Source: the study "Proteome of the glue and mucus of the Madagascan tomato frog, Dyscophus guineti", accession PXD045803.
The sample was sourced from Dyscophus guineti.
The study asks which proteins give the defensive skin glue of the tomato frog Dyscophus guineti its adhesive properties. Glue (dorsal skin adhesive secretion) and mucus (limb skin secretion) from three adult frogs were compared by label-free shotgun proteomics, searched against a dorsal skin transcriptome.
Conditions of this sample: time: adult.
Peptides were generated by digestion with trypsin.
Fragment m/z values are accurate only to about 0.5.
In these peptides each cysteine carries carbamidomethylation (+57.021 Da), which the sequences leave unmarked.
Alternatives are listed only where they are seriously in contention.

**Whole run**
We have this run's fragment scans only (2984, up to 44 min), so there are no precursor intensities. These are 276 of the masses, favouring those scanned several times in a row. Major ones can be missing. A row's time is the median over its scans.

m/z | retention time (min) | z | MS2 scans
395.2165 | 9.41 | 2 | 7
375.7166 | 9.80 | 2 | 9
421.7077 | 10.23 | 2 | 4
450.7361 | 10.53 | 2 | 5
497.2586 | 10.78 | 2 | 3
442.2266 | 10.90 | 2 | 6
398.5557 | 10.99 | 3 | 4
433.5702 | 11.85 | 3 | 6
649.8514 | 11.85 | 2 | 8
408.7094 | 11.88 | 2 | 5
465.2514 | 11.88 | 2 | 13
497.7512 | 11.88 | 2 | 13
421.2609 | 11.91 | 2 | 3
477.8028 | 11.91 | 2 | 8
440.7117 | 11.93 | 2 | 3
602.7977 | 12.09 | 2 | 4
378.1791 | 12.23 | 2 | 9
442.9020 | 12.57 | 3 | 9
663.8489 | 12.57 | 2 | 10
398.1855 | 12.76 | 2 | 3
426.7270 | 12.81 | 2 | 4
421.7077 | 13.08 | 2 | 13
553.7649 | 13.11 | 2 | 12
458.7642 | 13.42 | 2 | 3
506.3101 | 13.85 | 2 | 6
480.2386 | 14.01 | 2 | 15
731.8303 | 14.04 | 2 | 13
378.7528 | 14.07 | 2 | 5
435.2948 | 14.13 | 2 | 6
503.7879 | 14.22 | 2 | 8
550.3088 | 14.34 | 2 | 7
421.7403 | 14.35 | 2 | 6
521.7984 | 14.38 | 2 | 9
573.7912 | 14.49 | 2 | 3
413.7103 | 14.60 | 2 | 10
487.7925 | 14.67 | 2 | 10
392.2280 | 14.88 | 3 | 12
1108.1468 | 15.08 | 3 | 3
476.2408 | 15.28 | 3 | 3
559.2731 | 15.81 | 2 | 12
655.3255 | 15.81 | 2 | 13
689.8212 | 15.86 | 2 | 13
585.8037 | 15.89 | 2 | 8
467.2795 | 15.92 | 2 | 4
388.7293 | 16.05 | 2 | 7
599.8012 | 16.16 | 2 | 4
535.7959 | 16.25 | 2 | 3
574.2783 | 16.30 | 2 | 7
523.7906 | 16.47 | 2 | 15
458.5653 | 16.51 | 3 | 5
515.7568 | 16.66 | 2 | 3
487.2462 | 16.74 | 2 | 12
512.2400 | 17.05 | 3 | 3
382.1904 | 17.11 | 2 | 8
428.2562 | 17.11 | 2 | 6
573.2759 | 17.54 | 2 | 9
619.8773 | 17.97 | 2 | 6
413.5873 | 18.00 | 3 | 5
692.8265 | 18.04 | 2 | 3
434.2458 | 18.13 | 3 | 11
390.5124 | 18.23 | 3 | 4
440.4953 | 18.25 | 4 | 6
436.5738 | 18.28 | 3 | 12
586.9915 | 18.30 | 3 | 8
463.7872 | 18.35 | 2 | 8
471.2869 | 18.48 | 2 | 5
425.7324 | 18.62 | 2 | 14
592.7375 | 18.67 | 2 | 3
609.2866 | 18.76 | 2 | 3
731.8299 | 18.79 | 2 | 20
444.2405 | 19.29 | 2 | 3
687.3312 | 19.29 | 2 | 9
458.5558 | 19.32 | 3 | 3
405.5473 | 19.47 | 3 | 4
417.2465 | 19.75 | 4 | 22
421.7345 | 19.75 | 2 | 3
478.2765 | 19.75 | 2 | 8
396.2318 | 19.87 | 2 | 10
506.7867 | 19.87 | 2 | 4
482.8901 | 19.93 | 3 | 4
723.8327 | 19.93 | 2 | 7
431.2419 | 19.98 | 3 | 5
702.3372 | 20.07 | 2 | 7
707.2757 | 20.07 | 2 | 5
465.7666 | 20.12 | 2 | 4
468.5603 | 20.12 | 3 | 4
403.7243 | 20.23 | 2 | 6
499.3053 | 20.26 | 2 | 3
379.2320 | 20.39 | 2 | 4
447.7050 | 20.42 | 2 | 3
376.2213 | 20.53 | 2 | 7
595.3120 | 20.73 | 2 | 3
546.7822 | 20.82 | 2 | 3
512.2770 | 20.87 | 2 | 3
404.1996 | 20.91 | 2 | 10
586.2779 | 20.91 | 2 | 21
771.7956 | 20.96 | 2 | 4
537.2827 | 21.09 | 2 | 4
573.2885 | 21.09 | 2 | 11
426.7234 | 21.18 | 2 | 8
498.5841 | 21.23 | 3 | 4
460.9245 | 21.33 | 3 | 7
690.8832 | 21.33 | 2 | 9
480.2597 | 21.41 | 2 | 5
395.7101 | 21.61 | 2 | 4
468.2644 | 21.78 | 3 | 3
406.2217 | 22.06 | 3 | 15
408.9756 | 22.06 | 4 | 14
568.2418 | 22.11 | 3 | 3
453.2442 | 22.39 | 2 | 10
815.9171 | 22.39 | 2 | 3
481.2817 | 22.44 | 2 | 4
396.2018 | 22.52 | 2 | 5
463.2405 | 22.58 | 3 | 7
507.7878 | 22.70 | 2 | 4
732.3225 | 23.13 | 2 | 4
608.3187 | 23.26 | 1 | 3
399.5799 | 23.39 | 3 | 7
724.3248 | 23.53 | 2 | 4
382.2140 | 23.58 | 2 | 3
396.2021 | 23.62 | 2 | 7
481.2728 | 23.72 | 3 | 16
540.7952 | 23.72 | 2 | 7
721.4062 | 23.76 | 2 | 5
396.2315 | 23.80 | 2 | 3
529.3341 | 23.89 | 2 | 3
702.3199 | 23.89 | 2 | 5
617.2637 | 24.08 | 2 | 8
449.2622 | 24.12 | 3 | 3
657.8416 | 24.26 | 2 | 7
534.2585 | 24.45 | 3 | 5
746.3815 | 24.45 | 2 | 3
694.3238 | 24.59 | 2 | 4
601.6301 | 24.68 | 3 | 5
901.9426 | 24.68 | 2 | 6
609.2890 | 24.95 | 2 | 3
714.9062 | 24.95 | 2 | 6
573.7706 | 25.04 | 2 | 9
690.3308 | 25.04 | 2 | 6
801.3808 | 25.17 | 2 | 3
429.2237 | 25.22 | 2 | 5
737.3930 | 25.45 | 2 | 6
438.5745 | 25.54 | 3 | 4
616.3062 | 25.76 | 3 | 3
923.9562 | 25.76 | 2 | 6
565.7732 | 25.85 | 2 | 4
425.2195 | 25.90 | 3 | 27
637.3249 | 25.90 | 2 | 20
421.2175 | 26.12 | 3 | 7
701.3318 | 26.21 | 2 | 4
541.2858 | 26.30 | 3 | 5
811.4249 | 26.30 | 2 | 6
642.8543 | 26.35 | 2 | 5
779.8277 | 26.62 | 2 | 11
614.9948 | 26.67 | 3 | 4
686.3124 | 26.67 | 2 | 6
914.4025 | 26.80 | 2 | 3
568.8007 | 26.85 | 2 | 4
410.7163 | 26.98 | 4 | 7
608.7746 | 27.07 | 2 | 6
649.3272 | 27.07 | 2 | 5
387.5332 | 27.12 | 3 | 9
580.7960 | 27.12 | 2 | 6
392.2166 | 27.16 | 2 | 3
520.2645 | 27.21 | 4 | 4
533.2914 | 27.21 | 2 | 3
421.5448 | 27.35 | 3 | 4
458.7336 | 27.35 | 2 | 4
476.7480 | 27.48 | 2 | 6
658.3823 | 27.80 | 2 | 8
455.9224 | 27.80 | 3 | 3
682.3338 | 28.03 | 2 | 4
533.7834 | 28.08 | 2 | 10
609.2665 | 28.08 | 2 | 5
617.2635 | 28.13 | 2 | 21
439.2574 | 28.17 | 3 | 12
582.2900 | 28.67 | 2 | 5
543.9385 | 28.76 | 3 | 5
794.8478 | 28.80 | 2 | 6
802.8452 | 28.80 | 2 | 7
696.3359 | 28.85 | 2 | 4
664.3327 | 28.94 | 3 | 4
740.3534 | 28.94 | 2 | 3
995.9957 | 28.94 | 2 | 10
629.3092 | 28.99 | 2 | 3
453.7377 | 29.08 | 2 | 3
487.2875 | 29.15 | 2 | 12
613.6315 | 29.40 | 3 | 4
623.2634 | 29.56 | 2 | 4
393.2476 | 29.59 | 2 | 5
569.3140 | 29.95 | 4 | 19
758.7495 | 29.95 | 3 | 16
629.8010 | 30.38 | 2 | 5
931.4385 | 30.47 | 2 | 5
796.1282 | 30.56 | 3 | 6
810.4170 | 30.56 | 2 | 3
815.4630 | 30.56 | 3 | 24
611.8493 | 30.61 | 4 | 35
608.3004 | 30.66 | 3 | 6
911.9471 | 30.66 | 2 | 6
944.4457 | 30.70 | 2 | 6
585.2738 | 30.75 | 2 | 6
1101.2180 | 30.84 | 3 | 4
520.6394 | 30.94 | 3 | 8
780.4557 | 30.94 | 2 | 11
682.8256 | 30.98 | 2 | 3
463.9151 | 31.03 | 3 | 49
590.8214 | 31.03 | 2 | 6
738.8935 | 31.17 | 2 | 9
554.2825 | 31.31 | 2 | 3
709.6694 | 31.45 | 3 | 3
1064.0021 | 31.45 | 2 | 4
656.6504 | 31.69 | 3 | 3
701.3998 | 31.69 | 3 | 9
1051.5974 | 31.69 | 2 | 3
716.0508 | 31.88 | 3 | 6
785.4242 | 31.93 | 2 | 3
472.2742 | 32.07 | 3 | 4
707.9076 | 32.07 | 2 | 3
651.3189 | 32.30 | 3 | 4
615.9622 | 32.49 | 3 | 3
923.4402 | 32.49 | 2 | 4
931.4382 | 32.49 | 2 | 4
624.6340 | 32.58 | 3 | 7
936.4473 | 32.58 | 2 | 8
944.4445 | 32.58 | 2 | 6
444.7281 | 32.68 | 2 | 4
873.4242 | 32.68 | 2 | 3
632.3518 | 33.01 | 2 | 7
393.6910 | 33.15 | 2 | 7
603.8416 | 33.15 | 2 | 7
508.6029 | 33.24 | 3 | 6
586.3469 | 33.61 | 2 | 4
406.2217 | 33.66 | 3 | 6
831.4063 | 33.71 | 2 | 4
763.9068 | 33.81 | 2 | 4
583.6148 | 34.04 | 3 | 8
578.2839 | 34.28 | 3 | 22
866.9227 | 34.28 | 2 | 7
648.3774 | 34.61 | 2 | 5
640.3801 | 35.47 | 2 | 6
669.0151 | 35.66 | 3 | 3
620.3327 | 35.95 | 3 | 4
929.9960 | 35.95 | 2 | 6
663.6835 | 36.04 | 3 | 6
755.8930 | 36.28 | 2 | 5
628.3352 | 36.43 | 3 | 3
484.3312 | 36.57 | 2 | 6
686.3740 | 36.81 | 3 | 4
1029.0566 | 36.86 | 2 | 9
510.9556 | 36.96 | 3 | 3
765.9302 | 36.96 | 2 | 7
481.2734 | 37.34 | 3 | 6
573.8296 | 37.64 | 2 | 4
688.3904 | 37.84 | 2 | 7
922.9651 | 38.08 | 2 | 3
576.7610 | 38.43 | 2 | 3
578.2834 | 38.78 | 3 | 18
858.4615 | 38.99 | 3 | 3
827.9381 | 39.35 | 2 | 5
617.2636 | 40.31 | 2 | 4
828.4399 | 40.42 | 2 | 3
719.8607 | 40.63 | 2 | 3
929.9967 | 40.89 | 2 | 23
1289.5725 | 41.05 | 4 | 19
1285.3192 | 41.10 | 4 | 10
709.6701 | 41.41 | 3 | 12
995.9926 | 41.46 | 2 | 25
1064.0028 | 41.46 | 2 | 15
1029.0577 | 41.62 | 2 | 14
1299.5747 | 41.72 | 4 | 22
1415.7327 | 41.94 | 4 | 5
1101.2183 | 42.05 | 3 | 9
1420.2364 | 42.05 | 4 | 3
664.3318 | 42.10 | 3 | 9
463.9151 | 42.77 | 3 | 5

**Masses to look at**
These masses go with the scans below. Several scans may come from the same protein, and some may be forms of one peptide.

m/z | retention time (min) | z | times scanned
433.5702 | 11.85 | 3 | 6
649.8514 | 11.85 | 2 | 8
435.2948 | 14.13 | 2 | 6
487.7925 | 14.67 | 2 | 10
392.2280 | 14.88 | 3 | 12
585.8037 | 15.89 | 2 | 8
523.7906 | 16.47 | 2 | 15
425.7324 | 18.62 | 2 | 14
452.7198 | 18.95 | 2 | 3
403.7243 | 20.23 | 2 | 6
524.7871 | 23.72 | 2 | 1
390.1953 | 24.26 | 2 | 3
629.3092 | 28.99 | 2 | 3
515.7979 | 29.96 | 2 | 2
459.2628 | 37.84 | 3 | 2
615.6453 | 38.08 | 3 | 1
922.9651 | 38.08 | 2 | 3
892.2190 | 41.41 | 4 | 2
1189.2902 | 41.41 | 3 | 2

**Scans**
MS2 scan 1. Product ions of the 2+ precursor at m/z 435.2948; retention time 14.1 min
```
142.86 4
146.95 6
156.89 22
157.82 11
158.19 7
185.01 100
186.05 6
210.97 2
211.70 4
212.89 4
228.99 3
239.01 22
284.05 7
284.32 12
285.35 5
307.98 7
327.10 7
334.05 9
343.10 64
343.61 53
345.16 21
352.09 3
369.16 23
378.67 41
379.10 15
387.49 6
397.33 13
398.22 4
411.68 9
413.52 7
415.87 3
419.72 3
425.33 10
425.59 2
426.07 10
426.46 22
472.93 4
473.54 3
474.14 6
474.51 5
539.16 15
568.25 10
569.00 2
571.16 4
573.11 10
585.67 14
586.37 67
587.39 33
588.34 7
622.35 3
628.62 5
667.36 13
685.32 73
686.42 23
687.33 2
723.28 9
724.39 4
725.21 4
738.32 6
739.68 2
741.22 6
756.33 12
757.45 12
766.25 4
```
Possible identities:
- IAVLKPTK: 0.99
Source protein: PRIT domain-containing protein (A0AAU7BBB6, Dyscophus guineti)
Ions assigned: 146.95 [y(1)], 156.89 [a(2)], 185.01 [b(2)], 284.32 [b(3)], 327.10 [y(3)-18], 343.10 [y(6)^2+], 345.16 [y(3)], 378.67 [y(7)^2+], 397.33 [b(4)], 398.22 [b(4) isotope], 426.46 [precursor-18^2+], 568.25 [y(5)-18], 586.37 [y(5)], 587.39 [y(5) isotope], 622.35 [b(6)], 667.36 [y(6)-18], 685.32 [y(6)], 686.42 [y(6) isotope], 723.28 [b(7)], 724.39 [b(7) isotope], 756.33 [y(7)]

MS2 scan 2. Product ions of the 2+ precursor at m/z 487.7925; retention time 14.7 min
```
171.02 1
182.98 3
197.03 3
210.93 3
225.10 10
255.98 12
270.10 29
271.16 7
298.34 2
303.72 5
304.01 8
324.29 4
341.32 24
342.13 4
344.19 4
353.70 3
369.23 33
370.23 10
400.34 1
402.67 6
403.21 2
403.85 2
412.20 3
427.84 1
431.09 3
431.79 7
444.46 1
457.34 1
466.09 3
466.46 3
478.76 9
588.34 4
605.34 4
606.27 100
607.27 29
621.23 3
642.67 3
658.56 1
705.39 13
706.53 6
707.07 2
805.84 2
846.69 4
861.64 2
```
Possible identities:
- LGVVPPGHAK: 0.99
Source protein: PRIT domain-containing protein (A0AAU7BBB6, Dyscophus guineti)
Ions assigned: 171.02 [b(2)], 270.10 [b(3)], 304.01 [y(6)^2+], 341.32 [a(4)], 369.23 [b(4)], 370.23 [b(4) isotope], 402.67 [y(8)^2+], 412.20 [y(4)], 478.76 [precursor-18^2+], 588.34 [y(6)-18], 606.27 [y(6)], 607.27 [y(6) isotope], 705.39 [y(7)], 706.53 [y(7) isotope]

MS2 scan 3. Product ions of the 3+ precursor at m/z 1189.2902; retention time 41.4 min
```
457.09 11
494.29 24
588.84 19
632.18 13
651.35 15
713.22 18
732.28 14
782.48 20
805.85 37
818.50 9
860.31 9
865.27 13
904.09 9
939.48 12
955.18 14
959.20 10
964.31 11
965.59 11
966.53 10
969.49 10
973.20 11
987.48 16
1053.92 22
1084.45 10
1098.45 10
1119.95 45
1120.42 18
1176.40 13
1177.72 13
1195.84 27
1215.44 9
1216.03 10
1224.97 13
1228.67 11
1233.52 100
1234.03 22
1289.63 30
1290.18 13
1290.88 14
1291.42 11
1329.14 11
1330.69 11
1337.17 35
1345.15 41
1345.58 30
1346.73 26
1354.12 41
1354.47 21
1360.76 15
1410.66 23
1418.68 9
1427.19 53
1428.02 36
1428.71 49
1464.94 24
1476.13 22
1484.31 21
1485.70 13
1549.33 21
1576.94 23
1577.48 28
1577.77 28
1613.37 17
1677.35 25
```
Possible identities:
- NVEAGELFQINIDQSSPLFLSSPDGLQVLLHGK: 0.90
Source protein: PRIT domain-containing protein (A0AAU7BBB6, Dyscophus guineti)
Ions assigned: 588.84 [y(11)^2+], 713.22 [b(7)], 805.85 [y(15)^2+], 860.31 [b(8) or y(24)^3+], 969.49 [b(18)-18^2+], 1084.45 [b(10)-17], 1119.95 [y(21)^2+], 1176.40 [y(22)^2+], 1195.84 [b(22)^2+], 1215.44 [b(11)], 1233.52 [y(23)^2+], 1289.63 [y(24)^2+], 1354.12 [y(25)^2+], 1427.19 [y(26)^2+], 1576.94 [y(29)^2+], 1613.37 [b(30)^2+], 1677.35 [y(31)^2+]

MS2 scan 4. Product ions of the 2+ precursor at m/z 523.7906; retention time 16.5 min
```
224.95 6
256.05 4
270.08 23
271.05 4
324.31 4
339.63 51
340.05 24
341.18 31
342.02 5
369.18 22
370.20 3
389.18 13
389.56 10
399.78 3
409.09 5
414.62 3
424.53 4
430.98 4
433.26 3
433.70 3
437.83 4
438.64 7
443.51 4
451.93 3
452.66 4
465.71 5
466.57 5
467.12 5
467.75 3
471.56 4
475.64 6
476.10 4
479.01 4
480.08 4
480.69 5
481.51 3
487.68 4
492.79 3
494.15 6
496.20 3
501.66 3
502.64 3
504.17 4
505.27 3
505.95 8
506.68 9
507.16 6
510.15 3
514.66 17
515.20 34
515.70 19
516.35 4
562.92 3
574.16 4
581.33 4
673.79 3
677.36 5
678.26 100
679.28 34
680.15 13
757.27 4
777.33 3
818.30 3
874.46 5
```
Possible identities:
- LGVVPPGHDR: 0.99
Source protein: PRIT domain-containing protein (A0AAU7BBB6, Dyscophus guineti)
Ions assigned: 270.08 [b(3)], 339.63 [y(6)^2+], 341.18 [a(4)], 369.18 [b(4)], 370.20 [b(4) isotope], 389.18 [y(7)^2+], 515.20 [precursor-18^2+], 515.70 [precursor-17^2+], 581.33 [y(5)], 678.26 [y(6)], 679.28 [y(6) isotope], 757.27 [b(8)], 777.33 [y(7)]

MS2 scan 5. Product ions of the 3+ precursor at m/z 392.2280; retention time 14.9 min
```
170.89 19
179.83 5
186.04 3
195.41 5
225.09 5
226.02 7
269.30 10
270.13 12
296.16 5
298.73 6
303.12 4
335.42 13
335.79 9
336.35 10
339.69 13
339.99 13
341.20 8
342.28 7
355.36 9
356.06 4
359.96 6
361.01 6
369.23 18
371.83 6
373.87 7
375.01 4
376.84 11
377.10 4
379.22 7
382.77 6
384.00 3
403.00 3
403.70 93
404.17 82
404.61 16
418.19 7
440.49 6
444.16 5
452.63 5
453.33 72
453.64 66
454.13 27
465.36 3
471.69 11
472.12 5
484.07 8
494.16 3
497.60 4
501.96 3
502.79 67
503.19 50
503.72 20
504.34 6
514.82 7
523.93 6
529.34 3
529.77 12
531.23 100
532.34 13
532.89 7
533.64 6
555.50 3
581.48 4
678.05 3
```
Relative to scan 4, this peptide measures about 128.10 Da heavier. Recurring here: that scan's b(3) and b(4). Moved by the same mass, divided by the ion's charge: that scan's y(6)^2+ to 403.70 (y(7)^2+ here), y(7)^2+ to 453.33 (y(8)^2+ here).
Possible identities:
- LGVVPPGHDRK: 0.99
Source protein: PRIT domain-containing protein (A0AAU7BBB6, Dyscophus guineti)
Ions assigned: 170.89 [b(2)], 270.13 [b(3)], 303.12 [y(2)], 335.79 [y(9)^3+], 355.36 [y(6)^2+], 369.23 [b(4)], 403.70 [y(7)^2+], 418.19 [y(3)], 453.33 [y(8)^2+], 502.79 [y(9)^2+], 531.23 [y(10)^2+]

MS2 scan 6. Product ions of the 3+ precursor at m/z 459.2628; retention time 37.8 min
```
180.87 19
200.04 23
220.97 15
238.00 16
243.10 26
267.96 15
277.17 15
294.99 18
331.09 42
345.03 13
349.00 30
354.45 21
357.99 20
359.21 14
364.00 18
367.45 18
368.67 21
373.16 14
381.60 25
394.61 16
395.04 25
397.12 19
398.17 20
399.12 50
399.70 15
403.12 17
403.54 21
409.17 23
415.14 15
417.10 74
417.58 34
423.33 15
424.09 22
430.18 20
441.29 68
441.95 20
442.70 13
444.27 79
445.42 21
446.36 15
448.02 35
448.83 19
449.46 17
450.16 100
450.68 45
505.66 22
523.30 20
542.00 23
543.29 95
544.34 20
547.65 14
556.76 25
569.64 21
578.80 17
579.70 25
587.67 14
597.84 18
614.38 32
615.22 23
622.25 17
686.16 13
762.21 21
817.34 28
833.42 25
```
Possible identities:
- SNFINWAVIIAK: 0.99
Source protein: PRIT domain-containing protein (A0AAU7BBB6, Dyscophus guineti)
Ions assigned: 200.04 [y(2)-18], 331.09 [y(3)], 349.00 [b(3)], 381.60 [b(6)^2+], 417.10 [b(7)^2+], 444.27 [y(4)], 445.42 [y(4) isotope], 523.30 [b(9)^2+], 543.29 [y(5)], 544.34 [y(5) isotope], 614.38 [y(6)], 762.21 [b(6)], 833.42 [b(7)]

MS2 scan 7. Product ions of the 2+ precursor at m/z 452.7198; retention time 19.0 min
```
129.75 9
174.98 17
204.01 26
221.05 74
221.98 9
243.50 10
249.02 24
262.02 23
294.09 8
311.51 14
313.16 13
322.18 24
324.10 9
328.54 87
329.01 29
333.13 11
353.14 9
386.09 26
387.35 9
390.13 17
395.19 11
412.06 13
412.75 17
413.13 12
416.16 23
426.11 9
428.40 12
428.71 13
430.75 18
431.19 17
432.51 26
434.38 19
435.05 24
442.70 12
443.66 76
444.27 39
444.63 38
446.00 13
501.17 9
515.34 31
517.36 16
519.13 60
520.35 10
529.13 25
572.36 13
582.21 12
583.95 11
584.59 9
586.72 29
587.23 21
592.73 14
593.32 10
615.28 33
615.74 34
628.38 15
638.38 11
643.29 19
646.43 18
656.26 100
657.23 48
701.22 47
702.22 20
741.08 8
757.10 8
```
Possible identities:
- TFHWEGK: 0.90
Source protein: PRIT domain-containing protein (A0AAU7BBB6, Dyscophus guineti)
Ions assigned: 204.01 [y(2)], 221.05 [a(2)], 249.02 [b(2)], 328.54 [y(5)^2+], 333.13 [y(3)], 386.09 [b(3)], 443.66 [precursor-18^2+], 501.17 [y(4)-18], 519.13 [y(4)], 656.26 [y(5)], 657.23 [y(5) isotope], 701.22 [b(5)], 702.22 [b(5) isotope]

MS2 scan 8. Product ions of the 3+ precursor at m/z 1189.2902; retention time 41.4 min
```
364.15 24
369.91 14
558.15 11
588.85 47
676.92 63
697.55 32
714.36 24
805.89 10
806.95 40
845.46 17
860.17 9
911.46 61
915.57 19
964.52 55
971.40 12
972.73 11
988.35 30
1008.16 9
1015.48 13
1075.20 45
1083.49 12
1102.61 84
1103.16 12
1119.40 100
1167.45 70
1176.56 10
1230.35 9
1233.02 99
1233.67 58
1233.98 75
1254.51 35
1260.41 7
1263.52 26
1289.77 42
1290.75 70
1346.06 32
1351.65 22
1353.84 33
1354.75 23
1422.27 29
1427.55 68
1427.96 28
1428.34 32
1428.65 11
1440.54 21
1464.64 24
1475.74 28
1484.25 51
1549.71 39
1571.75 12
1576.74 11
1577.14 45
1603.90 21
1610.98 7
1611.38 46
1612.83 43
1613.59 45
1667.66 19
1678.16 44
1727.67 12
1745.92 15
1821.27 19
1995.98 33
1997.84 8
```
The same precursor as scan 3 and at about the same time. Recurring here: that scan's y(11)^2+, y(15)^2+, y(24)^2+, y(25)^2+, y(26)^2+ and y(29)^2+.
Possible identities:
- NVEAGELFQINIDQSSPLFLSSPDGLQVLLHGK: 0.90
Source protein: PRIT domain-containing protein (A0AAU7BBB6, Dyscophus guineti)
Ions assigned: 588.85 [y(11)^2+], 805.89 [y(15)^2+], 860.17 [y(24)^3+ or b(8)], 911.46 [y(17)^2+], 964.52 [y(9)], 971.40 [b(9)-17], 988.35 [b(9)], 1075.20 [y(30)^3+], 1083.49 [b(10)-18], 1119.40 [y(21)^2+], 1176.56 [y(11) or y(22)^2+], 1233.02 [y(23)^2+], 1263.52 [y(12)], 1289.77 [y(24)^2+], 1353.84 [y(25)^2+], 1427.55 [y(26)^2+], 1484.25 [y(27)^2+], 1571.75 [b(14)], 1577.14 [y(29)^2+], 1610.98 [y(15)], 1612.83 [y(30)^2+], 1745.92 [b(16)], 1821.27 [y(17)]

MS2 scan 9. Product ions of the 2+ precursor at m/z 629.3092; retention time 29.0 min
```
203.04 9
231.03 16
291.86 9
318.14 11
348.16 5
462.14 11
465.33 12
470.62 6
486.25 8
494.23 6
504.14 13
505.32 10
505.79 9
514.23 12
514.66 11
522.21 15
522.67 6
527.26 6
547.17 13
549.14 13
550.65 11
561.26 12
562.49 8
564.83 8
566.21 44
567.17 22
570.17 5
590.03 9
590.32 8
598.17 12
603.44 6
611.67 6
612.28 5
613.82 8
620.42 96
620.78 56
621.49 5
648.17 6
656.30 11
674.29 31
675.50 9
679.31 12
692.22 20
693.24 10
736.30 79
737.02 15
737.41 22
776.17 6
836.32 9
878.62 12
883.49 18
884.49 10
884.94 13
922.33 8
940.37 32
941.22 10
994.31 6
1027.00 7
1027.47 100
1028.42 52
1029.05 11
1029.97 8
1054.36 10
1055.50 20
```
Possible identities:
- TESGFGITFNGK: 0.99
Source protein: PRIT domain-containing protein (A0AAU7BBB6, Dyscophus guineti)
Ions assigned: 203.04 [a(2)], 231.03 [b(2)], 318.14 [y(3) or b(3)], 494.23 [a(5)], 504.14 [b(5)-18], 514.23 [y(10)^2+], 522.21 [b(5)], 561.26 [b(6)-18], 566.21 [y(5)], 620.42 [precursor-18^2+], 674.29 [b(7)-18], 679.31 [y(6)], 692.22 [b(7)], 693.24 [b(7) isotope], 736.30 [y(7)], 883.49 [y(8)], 884.49 [y(8) isotope], 940.37 [y(9) or b(9)], 1027.47 [y(10)], 1028.42 [y(10) isotope], 1054.36 [b(10)]

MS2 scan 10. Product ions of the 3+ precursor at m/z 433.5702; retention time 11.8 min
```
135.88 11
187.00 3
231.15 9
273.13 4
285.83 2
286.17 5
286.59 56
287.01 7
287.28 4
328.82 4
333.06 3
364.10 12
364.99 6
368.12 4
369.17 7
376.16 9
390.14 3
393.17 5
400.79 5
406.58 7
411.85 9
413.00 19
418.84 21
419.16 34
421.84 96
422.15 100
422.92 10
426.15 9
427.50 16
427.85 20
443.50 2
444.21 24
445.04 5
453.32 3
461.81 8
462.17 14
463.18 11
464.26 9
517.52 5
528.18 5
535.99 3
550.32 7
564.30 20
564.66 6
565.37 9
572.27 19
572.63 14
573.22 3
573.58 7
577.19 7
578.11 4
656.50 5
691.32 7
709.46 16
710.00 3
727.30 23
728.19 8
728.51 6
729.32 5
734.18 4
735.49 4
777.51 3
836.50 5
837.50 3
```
Possible identities:
- KTTIQYTSGTAK: 0.99
Source protein: PRIT domain-containing protein (A0AAU7BBB6, Dyscophus guineti)
Ions assigned: 135.88 [immonium Y], 286.59 [b(5)^2+], 364.10 [y(7)^2+], 368.12 [b(6)^2+], 376.16 [y(4)], 419.16 [b(7)^2+], 426.15 [b(4)-18], 427.85 [precursor-18^3+], 444.21 [b(4)], 445.04 [b(4) isotope], 462.17 [b(8)^2+], 463.18 [y(5)], 564.30 [y(6)], 572.27 [b(5)], 727.30 [y(7)], 728.19 [y(7) isotope], 735.49 [b(6)], 836.50 [b(7)], 837.50 [b(7) isotope]

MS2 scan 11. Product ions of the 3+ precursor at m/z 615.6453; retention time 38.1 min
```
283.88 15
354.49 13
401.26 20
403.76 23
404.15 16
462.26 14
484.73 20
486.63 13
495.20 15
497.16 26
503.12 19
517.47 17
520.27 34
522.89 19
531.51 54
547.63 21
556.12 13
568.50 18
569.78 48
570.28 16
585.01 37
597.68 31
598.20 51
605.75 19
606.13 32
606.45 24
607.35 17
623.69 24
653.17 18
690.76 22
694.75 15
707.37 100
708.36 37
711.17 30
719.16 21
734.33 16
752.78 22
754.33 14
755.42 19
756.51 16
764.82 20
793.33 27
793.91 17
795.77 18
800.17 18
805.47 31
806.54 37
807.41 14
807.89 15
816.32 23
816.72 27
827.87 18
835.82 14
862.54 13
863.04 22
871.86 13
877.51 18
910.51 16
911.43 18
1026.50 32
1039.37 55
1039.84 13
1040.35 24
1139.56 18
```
Possible identities:
- FPGTEYSWAVYNLGLK: 0.60
- another sequence or form: 0.40
Source protein: PRIT domain-containing protein (A0AAU7BBB6, Dyscophus guineti), if the peptide is right
Ions assigned: 403.76 [y(7)^2+], 484.73 [b(8)^2+], 520.27 [b(9)^2+], 569.78 [b(10)^2+], 707.37 [y(6)], 764.82 [b(13)^2+], 793.33 [b(14)^2+], 806.54 [y(7)], 807.41 [y(7) isotope], 877.51 [y(8)], 1039.37 [b(9)]

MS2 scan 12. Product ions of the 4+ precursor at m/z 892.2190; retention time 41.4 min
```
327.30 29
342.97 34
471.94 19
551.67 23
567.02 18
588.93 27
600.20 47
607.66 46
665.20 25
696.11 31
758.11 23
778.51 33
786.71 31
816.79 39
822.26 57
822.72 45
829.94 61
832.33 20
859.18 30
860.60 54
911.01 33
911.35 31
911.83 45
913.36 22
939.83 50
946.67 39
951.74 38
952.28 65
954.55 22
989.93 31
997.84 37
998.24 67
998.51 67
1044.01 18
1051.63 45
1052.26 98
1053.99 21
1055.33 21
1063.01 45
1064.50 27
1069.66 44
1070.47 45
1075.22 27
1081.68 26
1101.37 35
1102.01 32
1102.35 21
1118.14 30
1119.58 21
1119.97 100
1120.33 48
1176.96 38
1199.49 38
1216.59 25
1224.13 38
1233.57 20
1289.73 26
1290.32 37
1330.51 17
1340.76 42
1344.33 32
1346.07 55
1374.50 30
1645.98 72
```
The same neutral mass as scan 3, at another charge and at about the same time. Shared peaks include that scan's y(11)^2+, y(21)^2+, y(23)^2+ and y(24)^2+.
Possible identities:
- NVEAGELFQINIDQSSPLFLSSPDGLQVLLHGK: 0.90
Source protein: PRIT domain-containing protein (A0AAU7BBB6, Dyscophus guineti)
Ions assigned: 551.67 [b(10)^2+], 588.93 [y(11)^2+], 600.20 [b(6)], 665.20 [b(12)^2+], 822.72 [y(23)^3+], 860.60 [b(8)], 911.01 [y(17)^2+], 913.36 [b(17)-18^2+], 952.28 [y(26)^3+], 954.55 [y(18)^2+], 989.93 [y(27)^3+], 998.24 [y(19)^2+], 1052.26 [b(19)^2+], 1119.97 [y(21)^2+], 1176.96 [y(11)], 1233.57 [y(23)^2+], 1289.73 [y(24)^2+], 1330.51 [b(25)^2+]

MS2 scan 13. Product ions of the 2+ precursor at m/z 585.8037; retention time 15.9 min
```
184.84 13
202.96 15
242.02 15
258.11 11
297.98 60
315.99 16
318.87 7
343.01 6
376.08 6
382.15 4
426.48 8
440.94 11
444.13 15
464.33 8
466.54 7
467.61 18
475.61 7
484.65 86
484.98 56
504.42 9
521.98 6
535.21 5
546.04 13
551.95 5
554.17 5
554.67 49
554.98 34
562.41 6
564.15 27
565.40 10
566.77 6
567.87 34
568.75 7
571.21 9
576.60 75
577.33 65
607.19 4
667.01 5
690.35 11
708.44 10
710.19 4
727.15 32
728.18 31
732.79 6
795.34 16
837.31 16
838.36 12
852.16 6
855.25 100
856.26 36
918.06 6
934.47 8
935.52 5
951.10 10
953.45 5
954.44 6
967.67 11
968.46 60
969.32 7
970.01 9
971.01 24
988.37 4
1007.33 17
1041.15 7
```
Against scan 10, the neutral mass is about 128.10 Da lighter. The peaks in common include scan 10's y(4), y(6) and y(7). Shifted by that mass: that scan's b(4) to 315.99 (b(3) here), b(5) to 444.13 (b(4) here), b(6) to 607.19 (b(5) here).
Possible identities:
- TTIQYTSGTAK: 0.99
Source protein: PRIT domain-containing protein (A0AAU7BBB6, Dyscophus guineti)
Ions assigned: 184.84 [b(2)-18], 202.96 [b(2)], 297.98 [b(3)-18], 315.99 [b(3)], 376.08 [y(4)], 444.13 [b(4)], 484.65 [y(9)^2+], 535.21 [y(10)^2+], 564.15 [y(6)], 576.60 [precursor-18^2+], 607.19 [b(5)], 710.19 [y(7)-17], 727.15 [y(7)], 795.34 [b(7)], 837.31 [y(8)-18], 852.16 [b(8)], 855.25 [y(8)], 856.26 [y(8) isotope], 953.45 [b(9)], 968.46 [y(9)], 969.32 [y(9) isotope], 1007.33 [b(10)-17]

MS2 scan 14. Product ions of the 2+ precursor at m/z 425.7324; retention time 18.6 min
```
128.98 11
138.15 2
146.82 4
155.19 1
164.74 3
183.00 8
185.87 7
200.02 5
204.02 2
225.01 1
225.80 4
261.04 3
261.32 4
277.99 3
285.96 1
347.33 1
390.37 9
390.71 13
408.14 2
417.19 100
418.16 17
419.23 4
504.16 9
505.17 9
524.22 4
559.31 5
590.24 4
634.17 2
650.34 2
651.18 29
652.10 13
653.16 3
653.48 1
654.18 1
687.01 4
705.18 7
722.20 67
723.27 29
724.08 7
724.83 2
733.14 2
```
Possible identities:
- KAFGWGGK: 0.99
Source protein: PRIT domain-containing protein (A0AAU7BBB6, Dyscophus guineti)
Ions assigned: 128.98 [y(1)-18], 183.00 [b(2)-17], 200.02 [b(2)], 204.02 [y(2)], 261.04 [y(3)], 504.16 [y(5)], 590.24 [b(5)], 651.18 [y(6)], 652.10 [y(6) isotope], 705.18 [y(7)-17], 722.20 [y(7)], 723.27 [y(7) isotope]

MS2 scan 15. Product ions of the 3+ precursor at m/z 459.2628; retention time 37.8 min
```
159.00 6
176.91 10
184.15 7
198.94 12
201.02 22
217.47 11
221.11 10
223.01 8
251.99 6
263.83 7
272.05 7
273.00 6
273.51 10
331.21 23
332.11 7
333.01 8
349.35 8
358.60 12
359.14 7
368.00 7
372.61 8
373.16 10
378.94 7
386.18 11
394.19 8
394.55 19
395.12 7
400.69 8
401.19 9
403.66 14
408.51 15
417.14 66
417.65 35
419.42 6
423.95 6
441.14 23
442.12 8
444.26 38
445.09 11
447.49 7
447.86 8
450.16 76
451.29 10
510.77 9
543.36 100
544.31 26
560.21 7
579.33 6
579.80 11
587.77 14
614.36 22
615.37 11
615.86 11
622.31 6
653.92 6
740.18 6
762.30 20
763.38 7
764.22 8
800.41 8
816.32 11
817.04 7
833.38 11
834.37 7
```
Same precursor as scan 6 and at about the same time. The peaks in common include scan 6's b(6), b(7), b(7)^2+, y(3), y(4), y(5) and y(6).
Possible identities:
- SNFINWAVIIAK: 0.99
Source protein: PRIT domain-containing protein (A0AAU7BBB6, Dyscophus guineti)
Ions assigned: 159.00 [immonium W], 331.21 [y(3)], 372.61 [b(6)-18^2+], 401.19 [y(7)^2+], 417.14 [b(7)^2+], 444.26 [y(4)], 445.09 [y(4) isotope], 543.36 [y(5)], 544.31 [y(5) isotope], 579.80 [b(10)^2+], 587.77 [y(10)^2+], 614.36 [y(6)], 762.30 [b(6)], 763.38 [b(6) isotope], 800.41 [y(7)], 833.38 [b(7)], 834.37 [b(7) isotope]

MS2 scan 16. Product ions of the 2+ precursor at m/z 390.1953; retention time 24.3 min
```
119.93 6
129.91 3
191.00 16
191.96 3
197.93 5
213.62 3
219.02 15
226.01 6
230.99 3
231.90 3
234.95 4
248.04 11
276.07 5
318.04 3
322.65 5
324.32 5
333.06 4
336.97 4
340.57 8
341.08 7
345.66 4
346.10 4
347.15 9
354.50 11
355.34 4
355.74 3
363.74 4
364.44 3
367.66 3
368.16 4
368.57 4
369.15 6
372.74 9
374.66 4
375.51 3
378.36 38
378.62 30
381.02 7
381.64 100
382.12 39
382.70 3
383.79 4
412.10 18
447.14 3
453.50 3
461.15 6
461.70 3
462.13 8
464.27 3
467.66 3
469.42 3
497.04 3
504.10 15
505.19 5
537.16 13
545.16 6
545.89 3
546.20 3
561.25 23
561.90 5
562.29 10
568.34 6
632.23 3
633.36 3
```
Possible identities: not identified

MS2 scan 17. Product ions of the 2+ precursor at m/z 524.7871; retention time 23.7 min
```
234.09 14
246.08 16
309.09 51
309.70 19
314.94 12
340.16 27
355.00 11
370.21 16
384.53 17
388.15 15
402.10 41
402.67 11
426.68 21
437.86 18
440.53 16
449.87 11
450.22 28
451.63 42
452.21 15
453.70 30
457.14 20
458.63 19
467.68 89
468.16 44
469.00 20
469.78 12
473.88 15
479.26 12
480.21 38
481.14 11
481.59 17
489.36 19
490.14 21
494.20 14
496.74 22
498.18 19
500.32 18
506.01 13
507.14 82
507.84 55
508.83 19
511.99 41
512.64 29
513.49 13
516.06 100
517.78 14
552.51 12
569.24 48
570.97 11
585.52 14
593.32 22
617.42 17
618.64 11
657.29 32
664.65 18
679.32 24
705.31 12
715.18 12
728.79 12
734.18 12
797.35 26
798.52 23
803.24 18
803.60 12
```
Possible identities:
- GGHGFLPHVK: 0.99
Source protein: PRIT domain-containing protein (A0AAU7BBB6, Dyscophus guineti)
Ions assigned: 234.09 [b(3)-18], 246.08 [y(2)], 309.09 [b(4)], 467.68 [y(8)^2+], 480.21 [y(4)], 481.14 [y(4) isotope], 516.06 [precursor-18^2+], 569.24 [b(6)], 593.32 [y(5)], 797.35 [y(7)]

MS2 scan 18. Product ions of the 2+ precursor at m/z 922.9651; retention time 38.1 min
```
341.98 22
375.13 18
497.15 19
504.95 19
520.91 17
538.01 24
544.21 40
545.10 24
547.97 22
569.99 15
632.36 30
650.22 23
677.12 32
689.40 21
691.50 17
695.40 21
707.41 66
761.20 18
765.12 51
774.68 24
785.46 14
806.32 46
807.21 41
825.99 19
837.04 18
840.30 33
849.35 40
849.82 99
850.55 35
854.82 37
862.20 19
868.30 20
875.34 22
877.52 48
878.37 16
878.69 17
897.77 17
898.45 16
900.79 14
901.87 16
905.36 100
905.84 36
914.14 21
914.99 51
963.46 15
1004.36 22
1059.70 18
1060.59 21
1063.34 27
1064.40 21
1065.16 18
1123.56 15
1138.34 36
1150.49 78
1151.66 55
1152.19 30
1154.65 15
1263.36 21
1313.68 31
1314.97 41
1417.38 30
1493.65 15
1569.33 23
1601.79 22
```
Possible identities:
- FPGTEYSWAVYNLGLK: 0.99
Source protein: PRIT domain-containing protein (A0AAU7BBB6, Dyscophus guineti)
Ions assigned: 375.13 [a(4)], 544.21 [y(5)], 677.12 [b(6)-18], 689.40 [y(6)-18], 695.40 [b(6)], 707.41 [y(6)], 806.32 [y(7)], 849.82 [y(15)^2+], 877.52 [y(8)], 878.37 [y(8) isotope], 914.14 [precursor-18^2+], 1063.34 [y(9)], 1064.40 [y(9) isotope], 1138.34 [b(10)], 1150.49 [y(10)], 1151.66 [y(10) isotope], 1313.68 [y(11)]

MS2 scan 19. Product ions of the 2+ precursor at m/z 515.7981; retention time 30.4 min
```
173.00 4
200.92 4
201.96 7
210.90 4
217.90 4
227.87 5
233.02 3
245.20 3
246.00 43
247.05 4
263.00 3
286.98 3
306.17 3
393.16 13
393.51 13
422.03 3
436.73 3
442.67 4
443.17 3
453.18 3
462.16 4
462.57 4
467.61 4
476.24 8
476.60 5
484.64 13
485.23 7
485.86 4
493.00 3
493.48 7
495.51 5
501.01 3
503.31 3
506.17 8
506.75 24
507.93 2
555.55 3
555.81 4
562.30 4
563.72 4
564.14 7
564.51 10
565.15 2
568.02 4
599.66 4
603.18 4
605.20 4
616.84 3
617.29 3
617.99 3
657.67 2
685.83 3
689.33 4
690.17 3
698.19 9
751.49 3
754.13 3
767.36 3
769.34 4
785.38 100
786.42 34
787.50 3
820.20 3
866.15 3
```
Possible identities: unidentified

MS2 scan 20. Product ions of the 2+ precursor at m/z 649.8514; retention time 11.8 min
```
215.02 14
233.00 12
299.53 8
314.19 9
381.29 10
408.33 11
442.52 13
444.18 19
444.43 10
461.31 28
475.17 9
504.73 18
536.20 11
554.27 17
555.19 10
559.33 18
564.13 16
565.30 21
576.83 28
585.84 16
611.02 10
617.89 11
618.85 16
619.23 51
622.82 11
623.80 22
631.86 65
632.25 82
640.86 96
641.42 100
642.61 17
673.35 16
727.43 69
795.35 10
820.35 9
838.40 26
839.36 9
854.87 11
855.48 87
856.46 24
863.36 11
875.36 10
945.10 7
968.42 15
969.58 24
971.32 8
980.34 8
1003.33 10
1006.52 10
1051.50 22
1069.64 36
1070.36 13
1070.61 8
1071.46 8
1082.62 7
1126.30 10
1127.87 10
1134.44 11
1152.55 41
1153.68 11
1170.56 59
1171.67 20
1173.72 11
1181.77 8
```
The same neutral mass as scan 10, at another charge and at about the same time. Shared peaks include that scan's b(4), y(6) and y(7).
Possible identities:
- KTTIQYTSGTAK: 0.99
Source protein: PRIT domain-containing protein (A0AAU7BBB6, Dyscophus guineti)
Ions assigned: 314.19 [b(3)-17], 444.18 [b(4)], 554.27 [b(5)-18], 564.13 [y(6)], 585.84 [y(11)^2+], 640.86 [precursor-18^2+], 727.43 [y(7)], 838.40 [y(8)-17], 839.36 [y(8)-17 isotope], 855.48 [y(8)], 856.46 [y(8) isotope], 968.42 [y(9)], 980.34 [b(9)], 1069.64 [y(10)], 1152.55 [b(11)], 1153.68 [b(11) isotope], 1170.56 [y(11)], 1171.67 [y(11) isotope]

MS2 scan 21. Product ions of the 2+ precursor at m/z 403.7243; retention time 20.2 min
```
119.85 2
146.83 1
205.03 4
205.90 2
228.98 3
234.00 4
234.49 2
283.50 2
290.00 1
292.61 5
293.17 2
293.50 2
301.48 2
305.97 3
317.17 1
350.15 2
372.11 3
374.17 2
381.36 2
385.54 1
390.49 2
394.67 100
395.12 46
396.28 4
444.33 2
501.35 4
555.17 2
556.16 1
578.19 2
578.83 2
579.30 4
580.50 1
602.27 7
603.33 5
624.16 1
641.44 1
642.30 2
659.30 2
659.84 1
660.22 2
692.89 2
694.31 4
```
Possible identities:
- FGTGPLSK: 0.99
Source protein: PRIT domain-containing protein (A0AAU7BBB6, Dyscophus guineti)
Ions assigned: 205.03 [b(2)], 234.00 [y(2)], 305.97 [b(3)], 394.67 [precursor-18^2+], 501.35 [y(5)], 602.27 [y(6)], 660.22 [b(7)]

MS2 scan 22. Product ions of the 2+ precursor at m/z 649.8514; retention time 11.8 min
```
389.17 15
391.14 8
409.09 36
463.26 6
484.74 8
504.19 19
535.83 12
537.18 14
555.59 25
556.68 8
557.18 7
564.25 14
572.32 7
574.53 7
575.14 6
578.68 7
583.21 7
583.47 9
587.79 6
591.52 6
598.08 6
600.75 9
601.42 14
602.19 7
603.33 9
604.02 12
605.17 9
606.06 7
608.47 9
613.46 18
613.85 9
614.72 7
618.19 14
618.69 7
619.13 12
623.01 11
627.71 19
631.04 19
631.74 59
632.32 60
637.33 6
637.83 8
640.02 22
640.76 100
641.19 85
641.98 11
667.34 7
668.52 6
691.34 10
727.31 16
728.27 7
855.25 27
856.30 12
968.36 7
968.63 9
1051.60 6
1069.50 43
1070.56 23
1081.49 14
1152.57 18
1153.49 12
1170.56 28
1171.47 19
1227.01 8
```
Same precursor as scan 20 and at about the same time. The peaks in common include that scan's b(11), y(6), y(7), y(8), y(9), y(10) and y(11).
Possible identities:
- KTTIQYTSGTAK: 0.99
Source protein: PRIT domain-containing protein (A0AAU7BBB6, Dyscophus guineti)
Ions assigned: 463.26 [y(5)], 484.74 [y(9)^2+], 564.25 [y(6)], 572.32 [b(5)], 640.76 [precursor-18^2+], 727.31 [y(7)], 728.27 [y(7) isotope], 855.25 [y(8)], 856.30 [y(8) isotope], 968.36 [y(9)], 1051.60 [y(10)-18], 1069.50 [y(10)], 1070.56 [y(10) isotope], 1081.49 [b(10)], 1152.57 [b(11)], 1170.56 [y(11)], 1171.47 [y(11) isotope]

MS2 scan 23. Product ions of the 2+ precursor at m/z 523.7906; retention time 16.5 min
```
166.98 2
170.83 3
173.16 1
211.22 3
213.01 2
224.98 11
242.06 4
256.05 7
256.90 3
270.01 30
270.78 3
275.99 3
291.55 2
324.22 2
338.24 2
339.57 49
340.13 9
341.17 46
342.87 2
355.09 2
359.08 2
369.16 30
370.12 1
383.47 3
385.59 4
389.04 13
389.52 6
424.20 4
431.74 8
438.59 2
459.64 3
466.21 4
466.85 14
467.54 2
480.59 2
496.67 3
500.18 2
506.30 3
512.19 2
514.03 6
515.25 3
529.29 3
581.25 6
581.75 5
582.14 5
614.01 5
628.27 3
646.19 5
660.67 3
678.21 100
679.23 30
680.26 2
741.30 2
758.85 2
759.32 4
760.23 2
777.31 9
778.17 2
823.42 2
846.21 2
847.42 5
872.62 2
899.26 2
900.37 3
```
The same precursor as scan 4 and at about the same time. The peaks in common include scan 4's b(3), b(4), y(5), y(6), y(6)^2+, y(7) and y(7)^2+.
Possible identities:
- LGVVPPGHDR: 0.99
Source protein: PRIT domain-containing protein (A0AAU7BBB6, Dyscophus guineti)
Ions assigned: 242.06 [a(3)], 270.01 [b(3)], 339.57 [y(6)^2+], 341.17 [a(4)], 369.16 [b(4)], 370.12 [b(4) isotope], 389.04 [y(7)^2+], 466.21 [b(5)], 581.25 [y(5)], 678.21 [y(6)], 679.23 [y(6) isotope], 759.32 [y(7)-18], 777.31 [y(7)], 778.17 [y(7) isotope]

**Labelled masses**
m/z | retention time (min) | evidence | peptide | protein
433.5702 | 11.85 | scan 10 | KTTIQYTSGTAK | PRIT domain-containing protein (A0AAU7BBB6)
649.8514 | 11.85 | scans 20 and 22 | KTTIQYTSGTAK | PRIT domain-containing protein (A0AAU7BBB6)
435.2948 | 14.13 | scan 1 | IAVLKPTK | PRIT domain-containing protein (A0AAU7BBB6)
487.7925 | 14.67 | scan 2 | LGVVPPGHAK | PRIT domain-containing protein (A0AAU7BBB6)
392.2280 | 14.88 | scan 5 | LGVVPPGHDRK | PRIT domain-containing protein (A0AAU7BBB6)
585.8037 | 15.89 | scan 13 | TTIQYTSGTAK | PRIT domain-containing protein (A0AAU7BBB6)
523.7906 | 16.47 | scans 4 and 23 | LGVVPPGHDR | PRIT domain-containing protein (A0AAU7BBB6)
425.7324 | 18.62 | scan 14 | KAFGWGGK | PRIT domain-containing protein (A0AAU7BBB6)
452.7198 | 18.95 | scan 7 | TFHWEGK | PRIT domain-containing protein (A0AAU7BBB6)
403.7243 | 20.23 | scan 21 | FGTGPLSK | PRIT domain-containing protein (A0AAU7BBB6)
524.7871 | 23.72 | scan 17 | GGHGFLPHVK | PRIT domain-containing protein (A0AAU7BBB6)
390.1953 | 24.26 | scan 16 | unknown | -
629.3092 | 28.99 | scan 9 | TESGFGITFNGK | PRIT domain-containing protein (A0AAU7BBB6)
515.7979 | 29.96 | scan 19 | unknown | -
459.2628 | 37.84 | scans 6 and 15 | SNFINWAVIIAK | PRIT domain-containing protein (A0AAU7BBB6)
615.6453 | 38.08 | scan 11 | FPGTEYSWAVYNLGLK (uncertain) | PRIT domain-containing protein (A0AAU7BBB6), if the peptide is right
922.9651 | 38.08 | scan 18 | FPGTEYSWAVYNLGLK | PRIT domain-containing protein (A0AAU7BBB6)
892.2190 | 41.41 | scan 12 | NVEAGELFQINIDQSSPLFLSSPDGLQVLLHGK | PRIT domain-containing protein (A0AAU7BBB6)
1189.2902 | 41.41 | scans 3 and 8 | NVEAGELFQINIDQSSPLFLSSPDGLQVLLHGK | PRIT domain-containing protein (A0AAU7BBB6)

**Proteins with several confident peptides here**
- Scans 1, 2, 3, 4, 5, 6, 7, 8, 9, 10, 12, 13, 14, 15, 17, 18, 20, 21, 22 and 23: 14 peptides of PRIT domain-containing protein (A0AAU7BBB6, Dyscophus guineti). These scans cover residues 2880-2891, 2895-2927, 2959-2982, 2992-3007, 3054-3061, 3075-3089, 3127-3136, 3163-3180 and 3204-3214 of its 3243 residues. Scan 11 may belong here too.